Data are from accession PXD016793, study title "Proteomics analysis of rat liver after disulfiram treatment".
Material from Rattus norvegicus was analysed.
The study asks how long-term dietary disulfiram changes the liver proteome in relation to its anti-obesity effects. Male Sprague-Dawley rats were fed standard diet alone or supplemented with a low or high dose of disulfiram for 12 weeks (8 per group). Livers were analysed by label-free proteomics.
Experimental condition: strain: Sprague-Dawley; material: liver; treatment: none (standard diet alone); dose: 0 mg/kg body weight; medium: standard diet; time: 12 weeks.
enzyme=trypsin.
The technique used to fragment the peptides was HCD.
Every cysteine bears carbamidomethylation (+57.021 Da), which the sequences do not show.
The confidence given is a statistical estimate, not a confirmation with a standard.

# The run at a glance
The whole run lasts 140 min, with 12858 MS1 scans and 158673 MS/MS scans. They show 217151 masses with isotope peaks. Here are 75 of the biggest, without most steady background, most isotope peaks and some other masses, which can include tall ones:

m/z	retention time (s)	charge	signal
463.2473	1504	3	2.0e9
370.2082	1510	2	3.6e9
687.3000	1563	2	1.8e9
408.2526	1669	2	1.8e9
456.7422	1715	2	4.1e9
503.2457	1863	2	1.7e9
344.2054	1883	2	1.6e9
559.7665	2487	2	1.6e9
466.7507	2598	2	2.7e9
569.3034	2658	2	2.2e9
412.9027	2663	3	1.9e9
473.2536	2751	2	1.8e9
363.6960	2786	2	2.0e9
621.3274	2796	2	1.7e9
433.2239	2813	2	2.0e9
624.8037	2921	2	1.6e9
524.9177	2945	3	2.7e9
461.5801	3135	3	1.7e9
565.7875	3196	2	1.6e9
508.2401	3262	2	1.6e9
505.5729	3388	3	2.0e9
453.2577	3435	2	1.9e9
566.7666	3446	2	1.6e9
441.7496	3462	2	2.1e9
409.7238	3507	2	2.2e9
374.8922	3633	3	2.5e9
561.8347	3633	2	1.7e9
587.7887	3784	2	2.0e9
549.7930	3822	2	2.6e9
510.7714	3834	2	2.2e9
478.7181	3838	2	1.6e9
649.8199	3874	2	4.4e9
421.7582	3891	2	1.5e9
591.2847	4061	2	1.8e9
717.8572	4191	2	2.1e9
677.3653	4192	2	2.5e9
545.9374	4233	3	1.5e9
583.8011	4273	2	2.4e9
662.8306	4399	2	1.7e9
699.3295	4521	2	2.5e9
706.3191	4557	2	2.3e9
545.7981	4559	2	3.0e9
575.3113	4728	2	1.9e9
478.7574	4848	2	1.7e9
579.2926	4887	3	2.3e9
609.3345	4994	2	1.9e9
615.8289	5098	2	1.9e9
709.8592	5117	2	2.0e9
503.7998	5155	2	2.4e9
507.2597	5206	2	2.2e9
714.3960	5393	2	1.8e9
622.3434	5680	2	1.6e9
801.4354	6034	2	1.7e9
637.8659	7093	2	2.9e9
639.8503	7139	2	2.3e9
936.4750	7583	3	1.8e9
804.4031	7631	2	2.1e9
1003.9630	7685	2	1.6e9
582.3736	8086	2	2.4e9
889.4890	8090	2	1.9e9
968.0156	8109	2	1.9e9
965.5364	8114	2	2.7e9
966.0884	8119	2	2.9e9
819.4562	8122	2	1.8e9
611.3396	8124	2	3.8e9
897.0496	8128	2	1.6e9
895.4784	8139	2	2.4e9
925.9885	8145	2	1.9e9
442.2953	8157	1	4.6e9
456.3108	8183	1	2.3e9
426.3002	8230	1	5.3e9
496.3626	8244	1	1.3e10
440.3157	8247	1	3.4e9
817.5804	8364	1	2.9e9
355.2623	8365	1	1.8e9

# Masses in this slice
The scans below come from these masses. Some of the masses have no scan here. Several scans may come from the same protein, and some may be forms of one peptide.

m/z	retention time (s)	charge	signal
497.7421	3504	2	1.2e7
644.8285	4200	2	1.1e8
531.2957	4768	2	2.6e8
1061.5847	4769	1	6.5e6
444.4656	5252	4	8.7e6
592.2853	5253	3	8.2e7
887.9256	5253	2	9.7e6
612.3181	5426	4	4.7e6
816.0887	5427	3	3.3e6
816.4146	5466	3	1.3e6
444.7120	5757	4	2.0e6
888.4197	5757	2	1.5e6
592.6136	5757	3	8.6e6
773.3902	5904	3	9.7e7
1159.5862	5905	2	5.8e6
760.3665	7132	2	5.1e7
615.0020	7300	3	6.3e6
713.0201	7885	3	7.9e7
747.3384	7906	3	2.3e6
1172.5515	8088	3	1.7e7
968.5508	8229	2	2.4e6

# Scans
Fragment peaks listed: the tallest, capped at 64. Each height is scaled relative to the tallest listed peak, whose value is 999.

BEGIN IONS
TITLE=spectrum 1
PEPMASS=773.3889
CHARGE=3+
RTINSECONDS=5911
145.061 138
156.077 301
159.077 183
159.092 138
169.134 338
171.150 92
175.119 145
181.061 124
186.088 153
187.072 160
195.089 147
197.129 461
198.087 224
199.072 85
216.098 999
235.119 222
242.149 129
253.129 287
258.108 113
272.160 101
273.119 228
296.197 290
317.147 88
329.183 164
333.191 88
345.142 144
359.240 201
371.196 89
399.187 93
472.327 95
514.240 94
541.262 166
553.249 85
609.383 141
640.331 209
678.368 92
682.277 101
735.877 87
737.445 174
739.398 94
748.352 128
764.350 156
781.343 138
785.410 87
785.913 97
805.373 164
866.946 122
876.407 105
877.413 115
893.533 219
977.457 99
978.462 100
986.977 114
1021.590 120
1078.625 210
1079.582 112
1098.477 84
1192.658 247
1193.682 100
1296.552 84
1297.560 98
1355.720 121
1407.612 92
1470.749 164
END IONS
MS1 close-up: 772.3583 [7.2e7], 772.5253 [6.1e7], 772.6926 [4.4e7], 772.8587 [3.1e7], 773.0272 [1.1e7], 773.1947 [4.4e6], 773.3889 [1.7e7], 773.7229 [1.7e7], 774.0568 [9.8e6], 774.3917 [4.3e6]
First choice: SQIQEYVDYNGGAGVQHIALR [secure, 99%]
Source protein: 4-hydroxyphenylpyruvate dioxygenase (Hpd, P32755)
Fragment matches: 175.119 y_1, 359.240 y_3, 472.327 y_4, 609.383 y_5, 737.445 y_6, 893.533 y_8, 1021.590 y_10, 1078.625 y_11, 1192.658 y_12, 1355.720 y_13, 678.368 y_13^2, 1470.749 y_14, 735.877 y_14^2, 785.410 y_15^2, 866.946 y_16^2, 216.098 b_2, 329.183 b_3, 1297.560 b_11, 986.977 y_18-NH3^2, 198.087 b_2-H2O, 199.072 b_2-NH3, 1407.612 b_13-H2O, 186.088 internal GGA, 371.196 internal IQE, 785.913 y_15^2 M+1

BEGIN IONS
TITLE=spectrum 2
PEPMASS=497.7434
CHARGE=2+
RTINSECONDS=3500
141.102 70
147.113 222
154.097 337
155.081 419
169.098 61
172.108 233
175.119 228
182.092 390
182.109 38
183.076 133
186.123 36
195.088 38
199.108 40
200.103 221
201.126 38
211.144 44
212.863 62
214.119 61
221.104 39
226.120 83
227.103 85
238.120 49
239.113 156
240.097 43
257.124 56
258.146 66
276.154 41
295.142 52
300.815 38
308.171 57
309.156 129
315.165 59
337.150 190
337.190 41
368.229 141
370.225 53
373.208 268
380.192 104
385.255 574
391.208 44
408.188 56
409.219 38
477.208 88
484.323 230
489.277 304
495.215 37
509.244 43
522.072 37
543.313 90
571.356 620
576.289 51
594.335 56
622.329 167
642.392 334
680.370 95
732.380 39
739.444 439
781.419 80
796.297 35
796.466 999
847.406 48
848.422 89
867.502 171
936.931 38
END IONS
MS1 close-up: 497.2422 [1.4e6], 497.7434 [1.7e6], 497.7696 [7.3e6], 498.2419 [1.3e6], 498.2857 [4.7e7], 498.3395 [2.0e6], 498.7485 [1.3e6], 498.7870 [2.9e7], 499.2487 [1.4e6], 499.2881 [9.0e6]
First choice: no peptide assigned
Seems to contain ions of: QAGPASVPLR, 2+, precursor 498.28. Ions: 175.119 y_1, 200.103 b_2, 257.124 b_3, 385.255 y_3, 484.323 y_4, 571.356 y_5, 642.392 y_6, 739.444 y_7, 796.466 y_8, 867.502 y_9

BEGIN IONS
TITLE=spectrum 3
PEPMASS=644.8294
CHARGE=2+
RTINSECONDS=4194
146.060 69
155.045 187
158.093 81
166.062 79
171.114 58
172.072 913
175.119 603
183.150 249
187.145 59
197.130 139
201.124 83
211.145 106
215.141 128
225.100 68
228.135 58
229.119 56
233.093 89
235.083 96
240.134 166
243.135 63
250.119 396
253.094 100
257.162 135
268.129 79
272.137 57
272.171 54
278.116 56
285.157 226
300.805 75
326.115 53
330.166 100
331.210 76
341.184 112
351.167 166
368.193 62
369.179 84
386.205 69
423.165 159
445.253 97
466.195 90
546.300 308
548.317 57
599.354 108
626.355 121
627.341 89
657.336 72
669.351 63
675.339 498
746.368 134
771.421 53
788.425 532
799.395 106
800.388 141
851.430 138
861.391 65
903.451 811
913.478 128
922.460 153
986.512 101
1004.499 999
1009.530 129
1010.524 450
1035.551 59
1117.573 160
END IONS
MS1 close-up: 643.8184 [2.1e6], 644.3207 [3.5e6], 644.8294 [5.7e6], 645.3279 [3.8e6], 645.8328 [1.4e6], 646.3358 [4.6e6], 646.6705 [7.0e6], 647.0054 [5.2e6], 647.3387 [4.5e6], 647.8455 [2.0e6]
First choice: GNLTDLETNGVR [secure, 99%]
Source protein: 4-hydroxyphenylpyruvate dioxygenase (Hpd, P32755)
Fragment matches: 175.119 y_1, 331.210 y_3, 445.253 y_4, 546.300 y_5, 675.339 y_6, 788.425 y_7, 903.451 y_8, 1004.499 y_9, 1117.573 y_10, 172.072 b_2, 285.157 b_3, 386.205 b_4, 158.093 y_1-NH3, 657.336 y_6-H2O, 155.045 b_2-NH3, 268.129 b_3-NH3, 368.193 b_4-H2O, 369.179 b_4-NH3, 257.162 a_3, 187.145 internal LT-CO, 197.130 internal LT-H2O, 201.124 internal DL-CO, 215.141 internal LT, 228.135 internal NL, 229.119 internal DL, 243.135 internal LE, 330.166 internal LTD

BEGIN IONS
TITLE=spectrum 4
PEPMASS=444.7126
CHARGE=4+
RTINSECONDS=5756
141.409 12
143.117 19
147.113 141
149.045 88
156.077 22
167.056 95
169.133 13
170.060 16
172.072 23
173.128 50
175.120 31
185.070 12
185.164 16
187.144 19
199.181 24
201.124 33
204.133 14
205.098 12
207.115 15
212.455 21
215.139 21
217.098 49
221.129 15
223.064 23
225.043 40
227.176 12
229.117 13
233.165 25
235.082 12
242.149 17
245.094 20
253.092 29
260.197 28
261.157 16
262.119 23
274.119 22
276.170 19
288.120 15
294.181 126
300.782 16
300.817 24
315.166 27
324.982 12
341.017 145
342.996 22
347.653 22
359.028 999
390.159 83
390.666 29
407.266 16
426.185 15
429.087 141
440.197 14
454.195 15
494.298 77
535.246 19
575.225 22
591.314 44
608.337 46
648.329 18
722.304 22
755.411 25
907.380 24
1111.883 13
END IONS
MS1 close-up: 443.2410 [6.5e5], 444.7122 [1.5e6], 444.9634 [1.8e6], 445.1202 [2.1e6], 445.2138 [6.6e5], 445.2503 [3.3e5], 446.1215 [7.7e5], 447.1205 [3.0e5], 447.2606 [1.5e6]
First choice: HN(deam)HQGFGAGNFNSLFK [probable, 90%] or HNHQ(deam)GFGAGNFNSLFK [outside chance, 5%]
Source protein: 4-hydroxyphenylpyruvate dioxygenase (Hpd, P32755)
Fragment matches for the leading candidate: 147.113 y_1, 294.181 y_2, 407.266 y_3, 204.133 y_3^2, 494.298 y_4, 608.337 y_5, 755.411 y_6, 253.092 b_2, 390.159 b_3, 575.225 b_5, 288.120 b_5^2, 722.304 b_6, 907.380 b_9, 454.195 b_9^2, 276.170 y_2-H2O, 591.314 y_5-NH3, 235.082 b_2-H2O, 262.119 internal GFG, 315.166 internal NSL

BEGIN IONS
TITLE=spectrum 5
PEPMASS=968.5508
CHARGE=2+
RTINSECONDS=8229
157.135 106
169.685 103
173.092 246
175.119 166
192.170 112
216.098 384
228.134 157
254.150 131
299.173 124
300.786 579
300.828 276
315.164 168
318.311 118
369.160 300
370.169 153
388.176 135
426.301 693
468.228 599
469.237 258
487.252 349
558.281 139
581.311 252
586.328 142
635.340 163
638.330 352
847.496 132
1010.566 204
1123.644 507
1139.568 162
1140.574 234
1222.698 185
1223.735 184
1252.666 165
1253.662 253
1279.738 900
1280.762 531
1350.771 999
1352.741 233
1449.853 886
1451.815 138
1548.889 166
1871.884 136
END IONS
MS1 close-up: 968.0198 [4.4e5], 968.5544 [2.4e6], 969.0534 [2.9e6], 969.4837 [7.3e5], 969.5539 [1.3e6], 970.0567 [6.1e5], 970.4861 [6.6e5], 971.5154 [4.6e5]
First choice: ATSQVVAGVIYVIEFIAR [secure, 99%]
Source protein: T-kininogen 1 (Map1, P01048)
Fragment matches: 175.119 y_1, 635.340 y_5, 847.496 y_7, 1010.566 y_8, 1123.644 y_9, 1222.698 y_10, 1279.738 y_11, 1350.771 y_12, 1449.853 y_13, 1548.889 y_14, 173.092 b_2, 388.176 b_4, 487.252 b_5, 586.328 b_6, 370.169 b_4-H2O, 469.237 b_5-H2O, 216.098 internal SQ, 228.134 internal QV, 315.164 internal SQV

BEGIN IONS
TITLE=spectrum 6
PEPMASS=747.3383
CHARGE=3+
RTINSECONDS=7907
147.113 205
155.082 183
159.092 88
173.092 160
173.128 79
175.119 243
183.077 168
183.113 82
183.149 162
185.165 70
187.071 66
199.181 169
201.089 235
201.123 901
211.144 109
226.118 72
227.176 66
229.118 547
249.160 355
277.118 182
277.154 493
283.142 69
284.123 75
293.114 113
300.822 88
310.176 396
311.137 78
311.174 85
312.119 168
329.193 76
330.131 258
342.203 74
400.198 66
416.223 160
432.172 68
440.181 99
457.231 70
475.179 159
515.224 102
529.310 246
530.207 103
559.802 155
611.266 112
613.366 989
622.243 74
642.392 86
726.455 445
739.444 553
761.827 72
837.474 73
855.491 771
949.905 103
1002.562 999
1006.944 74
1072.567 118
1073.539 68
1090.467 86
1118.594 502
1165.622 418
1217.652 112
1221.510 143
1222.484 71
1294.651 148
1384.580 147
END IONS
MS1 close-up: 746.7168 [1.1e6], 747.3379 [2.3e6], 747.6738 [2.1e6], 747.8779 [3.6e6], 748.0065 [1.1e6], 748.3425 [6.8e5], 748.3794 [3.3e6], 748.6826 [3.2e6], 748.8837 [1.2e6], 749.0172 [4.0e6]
First choice: DLIDYVHYMVENHGEDYK [secure, 99%]
Source protein: Nucleolar protein 16 (Nop16, Q1RP77)
Fragment matches: 147.113 y_1, 310.176 y_2, 611.266 y_5, 1090.467 y_9, 1221.510 y_10, 1384.580 y_11, 949.905 y_15^2, 229.118 b_2, 342.203 b_3, 457.231 b_4, 201.123 a_2, 400.198 internal YVH, 432.172 internal HYM, 515.224 internal DYVH

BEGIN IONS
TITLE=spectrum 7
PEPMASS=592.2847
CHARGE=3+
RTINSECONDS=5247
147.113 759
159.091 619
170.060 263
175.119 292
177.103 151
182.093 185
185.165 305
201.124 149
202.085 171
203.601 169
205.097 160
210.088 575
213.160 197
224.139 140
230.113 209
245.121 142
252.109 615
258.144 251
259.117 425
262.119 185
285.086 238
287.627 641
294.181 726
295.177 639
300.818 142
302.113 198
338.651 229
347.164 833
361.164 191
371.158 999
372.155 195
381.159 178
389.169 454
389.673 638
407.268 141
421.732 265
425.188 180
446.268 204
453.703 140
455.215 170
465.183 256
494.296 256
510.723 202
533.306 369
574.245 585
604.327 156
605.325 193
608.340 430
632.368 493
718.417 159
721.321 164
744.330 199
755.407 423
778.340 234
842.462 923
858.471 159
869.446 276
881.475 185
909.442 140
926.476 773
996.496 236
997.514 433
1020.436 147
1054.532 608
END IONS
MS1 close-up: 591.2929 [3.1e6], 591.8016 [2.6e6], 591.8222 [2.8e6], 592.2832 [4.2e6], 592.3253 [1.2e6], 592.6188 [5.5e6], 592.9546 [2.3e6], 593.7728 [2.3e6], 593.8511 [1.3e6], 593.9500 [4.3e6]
Compared with scan 4, this peptide measures about 0.99 Da lighter. Shared peaks include that scan's y_1, y_2, y_3, y_4, y_5 and y_6. Shifted by that mass, divided by the ion's charge: that scan's b_2 to 252.109, b_3 to 389.169, b_5 to 574.245, b_5^2 to 287.627, b_6 to 721.321.
First choice: HNHQGFGAGNFNSLFK [secure, 99%]
Source protein: 4-hydroxyphenylpyruvate dioxygenase (Hpd, P32755)
Fragment matches: 147.113 y_1, 294.181 y_2, 407.268 y_3, 494.296 y_4, 608.340 y_5, 755.407 y_6, 869.446 y_7, 926.476 y_8, 997.514 y_9, 1054.532 y_10, 252.109 b_2, 389.169 b_3, 259.117 b_4^2, 574.245 b_5, 287.627 b_5^2, 721.321 b_6, 361.164 b_6^2, 778.340 b_7, 389.673 b_7^2, 425.188 b_8^2, 453.703 b_9^2, 1020.436 b_10, 510.723 b_10^2, 909.442 y_8-NH3, 371.158 b_3-H2O, 381.159 b_7-NH3^2, 177.103 internal GF-CO, 201.124 internal SL, 205.097 internal GF, 262.119 internal NF

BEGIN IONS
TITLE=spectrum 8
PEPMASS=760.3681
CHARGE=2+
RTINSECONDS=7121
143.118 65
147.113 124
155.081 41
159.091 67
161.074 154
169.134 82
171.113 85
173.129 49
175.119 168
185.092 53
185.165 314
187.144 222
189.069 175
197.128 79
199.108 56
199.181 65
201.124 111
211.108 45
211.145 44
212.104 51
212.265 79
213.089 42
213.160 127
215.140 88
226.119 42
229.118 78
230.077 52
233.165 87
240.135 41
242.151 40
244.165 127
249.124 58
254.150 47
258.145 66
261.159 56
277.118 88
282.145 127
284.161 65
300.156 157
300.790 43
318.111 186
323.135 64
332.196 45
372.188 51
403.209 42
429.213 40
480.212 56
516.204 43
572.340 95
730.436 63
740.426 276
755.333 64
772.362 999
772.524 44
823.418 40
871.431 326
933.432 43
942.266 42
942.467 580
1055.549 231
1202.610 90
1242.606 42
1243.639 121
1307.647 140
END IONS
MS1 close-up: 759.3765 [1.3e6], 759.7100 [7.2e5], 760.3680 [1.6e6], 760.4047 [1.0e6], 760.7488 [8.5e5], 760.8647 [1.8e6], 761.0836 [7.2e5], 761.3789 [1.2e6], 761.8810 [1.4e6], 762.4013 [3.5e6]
First choice: GMEFLAVPSSYYR [secure, 99%]
Source protein: 4-hydroxyphenylpyruvate dioxygenase (Hpd, P32755)
Fragment matches: 175.119 y_1, 772.362 y_6, 871.431 y_7, 942.467 y_8, 1055.549 y_9, 1202.610 y_10, 189.069 b_2, 318.111 b_3, 755.333 y_6-NH3, 161.074 a_2, 143.118 internal AV-CO, 169.134 internal VP-CO, 171.113 internal AV, 185.092 internal PS, 197.128 internal VP, 233.165 internal FL-CO, 249.124 internal EF-CO, 261.159 internal FL, 277.118 internal EF, 284.161 internal VPS, 332.196 internal FLA

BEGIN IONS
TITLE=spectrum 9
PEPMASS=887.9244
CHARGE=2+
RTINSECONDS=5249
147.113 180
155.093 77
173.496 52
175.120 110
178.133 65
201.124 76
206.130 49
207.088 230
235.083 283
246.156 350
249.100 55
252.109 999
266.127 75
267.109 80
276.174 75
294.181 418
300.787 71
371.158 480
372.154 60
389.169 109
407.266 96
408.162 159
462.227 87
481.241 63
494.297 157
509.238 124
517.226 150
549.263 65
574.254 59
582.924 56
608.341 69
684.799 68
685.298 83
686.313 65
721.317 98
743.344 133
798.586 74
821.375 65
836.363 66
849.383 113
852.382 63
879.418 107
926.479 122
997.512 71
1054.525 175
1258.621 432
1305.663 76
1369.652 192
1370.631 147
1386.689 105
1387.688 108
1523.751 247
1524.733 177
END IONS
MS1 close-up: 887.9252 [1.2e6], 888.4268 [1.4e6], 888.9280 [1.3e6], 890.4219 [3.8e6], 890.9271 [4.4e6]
The same neutral mass as scan 7, in a different charge state and at about the same time. Recurring here: scan 7's y_1, y_2, y_3, y_4, y_5, y_8, y_9 and y_10.
First choice: HNHQGFGAGNFNSLFK [secure, 99%]
Source protein: 4-hydroxyphenylpyruvate dioxygenase (Hpd, P32755)
Fragment matches: 147.113 y_1, 294.181 y_2, 407.266 y_3, 494.297 y_4, 608.341 y_5, 926.479 y_8, 997.512 y_9, 1054.525 y_10, 1258.621 y_12, 1386.689 y_13, 1523.751 y_14, 252.109 b_2, 389.169 b_3, 517.226 b_4, 574.254 b_5, 721.317 b_6, 849.383 b_8, 684.799 b_13^2, 1369.652 y_13-NH3, 235.083 b_2-NH3, 371.158 b_3-H2O, 879.418 parent-NH3^2, 201.124 internal SL, 266.127 internal HQ, 685.298 b_13^2 M+1, 1387.688 y_13 M+1

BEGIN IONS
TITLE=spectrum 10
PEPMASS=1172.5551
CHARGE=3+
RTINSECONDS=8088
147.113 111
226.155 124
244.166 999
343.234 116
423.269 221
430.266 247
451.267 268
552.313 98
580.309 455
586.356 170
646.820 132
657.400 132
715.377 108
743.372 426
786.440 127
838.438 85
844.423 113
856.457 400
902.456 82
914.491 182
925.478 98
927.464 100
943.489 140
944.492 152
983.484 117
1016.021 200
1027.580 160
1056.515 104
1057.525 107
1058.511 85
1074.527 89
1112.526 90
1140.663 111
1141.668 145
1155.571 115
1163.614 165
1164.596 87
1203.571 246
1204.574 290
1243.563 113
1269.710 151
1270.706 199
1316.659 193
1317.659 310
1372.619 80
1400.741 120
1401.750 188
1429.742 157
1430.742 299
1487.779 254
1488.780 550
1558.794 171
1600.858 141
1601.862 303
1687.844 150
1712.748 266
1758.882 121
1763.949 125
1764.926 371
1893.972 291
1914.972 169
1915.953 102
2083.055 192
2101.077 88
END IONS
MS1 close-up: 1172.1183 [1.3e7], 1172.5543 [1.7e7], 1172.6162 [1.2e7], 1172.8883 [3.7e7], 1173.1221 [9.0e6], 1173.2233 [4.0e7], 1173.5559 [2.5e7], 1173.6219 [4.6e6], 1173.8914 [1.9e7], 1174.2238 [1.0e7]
First choice: LPSCNLEIIDHIVGNQPDQEMESASEWYLK [probable, 90%]
Source protein: 4-hydroxyphenylpyruvate dioxygenase (Hpd, P32755)
Fragment matches: 147.113 y_1, 983.484 y_8, 1112.526 y_9, 1243.563 y_10, 1372.619 y_11, 1712.748 y_14, 927.464 b_8, 1155.571 b_10, 646.820 b_11^2, 902.456 b_16^2

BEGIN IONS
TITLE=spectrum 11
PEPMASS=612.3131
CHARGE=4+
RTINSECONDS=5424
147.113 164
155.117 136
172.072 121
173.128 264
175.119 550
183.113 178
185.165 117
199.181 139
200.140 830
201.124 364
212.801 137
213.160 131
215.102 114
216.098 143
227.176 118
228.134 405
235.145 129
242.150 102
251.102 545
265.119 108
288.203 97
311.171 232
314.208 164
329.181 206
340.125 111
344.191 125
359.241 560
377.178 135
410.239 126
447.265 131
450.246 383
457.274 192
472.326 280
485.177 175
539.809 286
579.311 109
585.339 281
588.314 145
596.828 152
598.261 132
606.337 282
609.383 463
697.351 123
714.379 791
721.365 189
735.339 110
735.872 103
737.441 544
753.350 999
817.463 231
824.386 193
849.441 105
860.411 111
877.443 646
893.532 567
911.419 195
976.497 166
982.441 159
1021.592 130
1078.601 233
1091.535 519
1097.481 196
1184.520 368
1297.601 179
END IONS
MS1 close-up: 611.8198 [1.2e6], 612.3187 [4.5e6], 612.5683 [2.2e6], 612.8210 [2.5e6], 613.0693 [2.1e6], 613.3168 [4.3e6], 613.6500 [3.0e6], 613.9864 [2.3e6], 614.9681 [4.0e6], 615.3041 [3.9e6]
Compared with scan 1, the neutral mass is about 128.08 Da heavier. Recurring here: scan 1's y_3, y_4, y_5, y_6, y_8, y_10, y_11 and y_14^2.
First choice: KSQIQEYVDYNGGAGVQHIALR [probable, 90%]
Source protein: 4-hydroxyphenylpyruvate dioxygenase (Hpd, P32755)
Fragment matches: 175.119 y_1, 288.203 y_2, 359.241 y_3, 472.326 y_4, 609.383 y_5, 737.441 y_6, 893.532 y_8, 447.265 y_8^2, 1021.592 y_10, 1078.601 y_11, 539.809 y_11^2, 596.828 y_12^2, 735.872 y_14^2, 344.191 b_3, 457.274 b_4, 585.339 b_5, 714.379 b_6, 877.443 b_7, 976.497 b_8, 1091.535 b_9, 410.239 y_7-NH3^2, 588.314 y_12-NH3^2, 697.351 b_6-NH3, 860.411 b_7-NH3, 849.441 a_7, 172.072 internal NG, 200.140 internal VQ-CO, 215.102 internal VD, 216.098 internal SQ, 228.134 internal VQ, 242.150 internal QI, 311.171 internal SQI-H2O, 329.181 internal SQI, 450.246 internal QHIA

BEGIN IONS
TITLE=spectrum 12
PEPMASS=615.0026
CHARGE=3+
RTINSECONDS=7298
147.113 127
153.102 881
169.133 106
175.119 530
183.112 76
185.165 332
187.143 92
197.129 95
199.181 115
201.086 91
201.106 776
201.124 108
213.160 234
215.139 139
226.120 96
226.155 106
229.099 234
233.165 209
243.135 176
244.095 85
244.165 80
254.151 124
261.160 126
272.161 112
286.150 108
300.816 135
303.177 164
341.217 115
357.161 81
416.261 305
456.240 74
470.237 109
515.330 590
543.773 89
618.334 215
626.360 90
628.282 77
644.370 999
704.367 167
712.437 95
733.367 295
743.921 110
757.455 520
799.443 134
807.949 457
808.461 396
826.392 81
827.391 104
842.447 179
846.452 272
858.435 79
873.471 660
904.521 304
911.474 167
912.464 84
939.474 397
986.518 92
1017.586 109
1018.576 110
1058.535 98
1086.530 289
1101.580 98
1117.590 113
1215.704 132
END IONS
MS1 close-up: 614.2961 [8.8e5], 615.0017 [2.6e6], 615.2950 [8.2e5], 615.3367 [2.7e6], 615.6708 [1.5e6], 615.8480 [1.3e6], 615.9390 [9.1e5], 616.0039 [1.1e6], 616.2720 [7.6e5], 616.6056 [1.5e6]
First choice: PMQDRPTLFLEVIQR [secure, 99%]
Source protein: 4-hydroxyphenylpyruvate dioxygenase (Hpd, P32755)
Fragment matches: 175.119 y_1, 303.177 y_2, 416.261 y_3, 515.330 y_4, 644.370 y_5, 757.455 y_6, 904.521 y_7, 1215.704 y_10, 743.921 y_12^2, 807.949 y_13^2, 873.471 y_14^2, 229.099 b_2, 357.161 b_3, 628.282 b_5, 826.392 b_7, 939.474 b_8, 470.237 b_8^2, 1086.530 b_9, 543.773 b_9^2, 286.150 y_2-NH3, 626.360 y_5-H2O, 799.443 y_13-NH3^2, 201.106 a_2, 911.474 a_8, 185.165 internal VI-CO, 187.143 internal TL-CO, 197.129 internal TL-H2O, 213.160 internal VI, 215.139 internal TL, 233.165 internal LF-CO, 243.135 internal LE, 261.160 internal LF, 341.217 internal VIQ

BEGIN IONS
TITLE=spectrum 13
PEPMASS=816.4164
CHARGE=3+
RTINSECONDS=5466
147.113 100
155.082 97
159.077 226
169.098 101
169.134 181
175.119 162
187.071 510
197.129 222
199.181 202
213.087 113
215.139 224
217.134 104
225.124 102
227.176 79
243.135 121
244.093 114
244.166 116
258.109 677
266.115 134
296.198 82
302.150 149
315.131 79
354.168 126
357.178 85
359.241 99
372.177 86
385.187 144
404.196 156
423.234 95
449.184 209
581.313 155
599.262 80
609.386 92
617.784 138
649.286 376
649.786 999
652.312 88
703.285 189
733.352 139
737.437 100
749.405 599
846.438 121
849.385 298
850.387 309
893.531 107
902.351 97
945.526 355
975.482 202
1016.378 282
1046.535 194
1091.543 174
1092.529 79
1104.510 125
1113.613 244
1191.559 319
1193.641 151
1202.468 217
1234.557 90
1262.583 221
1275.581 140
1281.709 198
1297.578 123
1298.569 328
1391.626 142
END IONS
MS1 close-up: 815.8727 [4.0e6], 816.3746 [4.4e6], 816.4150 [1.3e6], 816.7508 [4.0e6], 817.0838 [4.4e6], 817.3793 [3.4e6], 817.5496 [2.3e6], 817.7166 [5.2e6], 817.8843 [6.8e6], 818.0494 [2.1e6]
Against scan 11, this peptide measures about 1.00 Da heavier. Recurring here: that scan's b_9, y_1, y_3, y_5, y_6 and y_8.
First choice: KSQIQEYVDYN(deam)GGAGVQHIALR [favoured, 70%]
Source protein: 4-hydroxyphenylpyruvate dioxygenase (Hpd, P32755), if the peptide is right
Fragment matches: 175.119 y_1, 359.241 y_3, 609.386 y_5, 737.437 y_6, 893.531 y_8, 1193.641 y_12, 1091.543 b_9

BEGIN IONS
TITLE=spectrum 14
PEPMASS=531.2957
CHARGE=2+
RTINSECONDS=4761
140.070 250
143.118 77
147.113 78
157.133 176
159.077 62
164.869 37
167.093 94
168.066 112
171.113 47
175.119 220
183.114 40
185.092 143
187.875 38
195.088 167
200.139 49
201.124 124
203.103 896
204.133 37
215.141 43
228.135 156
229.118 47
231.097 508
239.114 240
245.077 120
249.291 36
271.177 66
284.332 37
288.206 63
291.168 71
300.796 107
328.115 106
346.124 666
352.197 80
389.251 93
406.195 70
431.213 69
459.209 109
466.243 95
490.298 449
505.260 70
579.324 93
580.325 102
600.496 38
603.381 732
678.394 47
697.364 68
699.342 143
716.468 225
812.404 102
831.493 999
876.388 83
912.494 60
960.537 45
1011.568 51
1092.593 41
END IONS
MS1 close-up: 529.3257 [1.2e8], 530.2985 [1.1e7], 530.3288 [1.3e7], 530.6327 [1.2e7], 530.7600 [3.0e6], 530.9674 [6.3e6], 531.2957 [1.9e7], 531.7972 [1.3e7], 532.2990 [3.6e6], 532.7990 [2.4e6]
First choice: TEDIITTIR [secure, 99%]
Source protein: 4-hydroxyphenylpyruvate dioxygenase (Hpd, P32755)
Fragment matches: 175.119 y_1, 288.206 y_2, 389.251 y_3, 490.298 y_4, 603.381 y_5, 716.468 y_6, 831.493 y_7, 960.537 y_8, 231.097 b_2, 346.124 b_3, 459.209 b_4, 271.177 y_2-NH3, 328.115 b_3-H2O, 203.103 a_2, 431.213 a_4, 201.124 internal DI-CO, 215.141 internal IT, 229.118 internal DI, 245.077 internal ED

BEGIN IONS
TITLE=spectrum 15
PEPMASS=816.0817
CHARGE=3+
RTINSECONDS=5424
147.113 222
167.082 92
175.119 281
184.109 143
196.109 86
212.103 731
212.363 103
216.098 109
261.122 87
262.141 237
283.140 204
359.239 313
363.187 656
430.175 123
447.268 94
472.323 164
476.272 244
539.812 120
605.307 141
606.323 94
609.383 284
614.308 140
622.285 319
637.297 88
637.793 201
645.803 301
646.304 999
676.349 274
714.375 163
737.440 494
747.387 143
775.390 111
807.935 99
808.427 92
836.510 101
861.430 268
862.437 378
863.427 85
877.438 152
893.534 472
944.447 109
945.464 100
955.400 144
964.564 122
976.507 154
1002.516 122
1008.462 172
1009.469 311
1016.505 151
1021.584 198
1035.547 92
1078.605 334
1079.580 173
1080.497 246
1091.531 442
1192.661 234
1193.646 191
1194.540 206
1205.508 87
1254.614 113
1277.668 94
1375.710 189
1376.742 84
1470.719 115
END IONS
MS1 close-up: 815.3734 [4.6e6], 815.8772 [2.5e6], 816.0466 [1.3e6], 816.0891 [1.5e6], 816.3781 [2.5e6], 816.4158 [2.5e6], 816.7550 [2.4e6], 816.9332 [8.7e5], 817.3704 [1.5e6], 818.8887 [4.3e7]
The same neutral mass as scan 11, in a different charge state and at about the same time. Shared peaks include that scan's y_4, y_5, y_6, y_8, y_8^2, y_10, y_11 and y_11^2.
First choice: KSQIQEYVDYNGGAGVQHIALR [probable, 90%]
Source protein: 4-hydroxyphenylpyruvate dioxygenase (Hpd, P32755)
Fragment matches: 175.119 y_1, 359.239 y_3, 472.323 y_4, 609.383 y_5, 737.440 y_6, 836.510 y_7, 893.534 y_8, 447.268 y_8^2, 964.564 y_9, 1021.584 y_10, 1078.605 y_11, 539.812 y_11^2, 1192.661 y_12, 1470.719 y_14, 714.375 b_6, 877.438 b_7, 976.507 b_8, 1091.531 b_9, 1254.614 b_10

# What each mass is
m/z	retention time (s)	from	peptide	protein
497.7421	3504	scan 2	unassigned	-
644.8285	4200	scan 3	GNLTDLETNGVR	Hpd
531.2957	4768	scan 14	TEDIITTIR	Hpd
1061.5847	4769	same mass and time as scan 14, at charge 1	TEDIITTIR	Hpd
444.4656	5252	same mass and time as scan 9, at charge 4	HNHQGFGAGNFNSLFK	Hpd
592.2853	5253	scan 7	HNHQGFGAGNFNSLFK	Hpd
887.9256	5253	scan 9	HNHQGFGAGNFNSLFK	Hpd
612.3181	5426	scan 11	KSQIQEYVDYNGGAGVQHIALR	Hpd
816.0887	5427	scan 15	KSQIQEYVDYNGGAGVQHIALR	Hpd
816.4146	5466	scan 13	KSQIQEYVDYN(deam)GGAGVQHIALR (uncertain)	Hpd, if the peptide is right
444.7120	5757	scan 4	HN(deam)HQGFGAGNFNSLFK (site uncertain)	Hpd
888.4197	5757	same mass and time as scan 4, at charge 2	HN(deam)HQGFGAGNFNSLFK (site uncertain)	Hpd
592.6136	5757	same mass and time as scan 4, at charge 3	HN(deam)HQGFGAGNFNSLFK (site uncertain)	Hpd
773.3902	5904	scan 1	SQIQEYVDYNGGAGVQHIALR	Hpd
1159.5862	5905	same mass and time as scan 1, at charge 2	SQIQEYVDYNGGAGVQHIALR	Hpd
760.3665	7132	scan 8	GMEFLAVPSSYYR	Hpd
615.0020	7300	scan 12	PMQDRPTLFLEVIQR	Hpd
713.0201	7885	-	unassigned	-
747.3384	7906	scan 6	DLIDYVHYMVENHGEDYK	Nop16
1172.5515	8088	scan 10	LPSCNLEIIDHIVGNQPDQEMESASEWYLK	Hpd
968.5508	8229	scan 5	ATSQVVAGVIYVIEFIAR	Map1

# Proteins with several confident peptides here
- Scans 1, 3, 4, 7, 8, 9, 10, 11, 12, 14 and 15: 8 peptides of 4-hydroxyphenylpyruvate dioxygenase (Hpd, P32755). These scans cover residues 173-202, 249-279, 285-297, 339-369 and 379-390 of its 393 residues. Scan 13 may belong here too.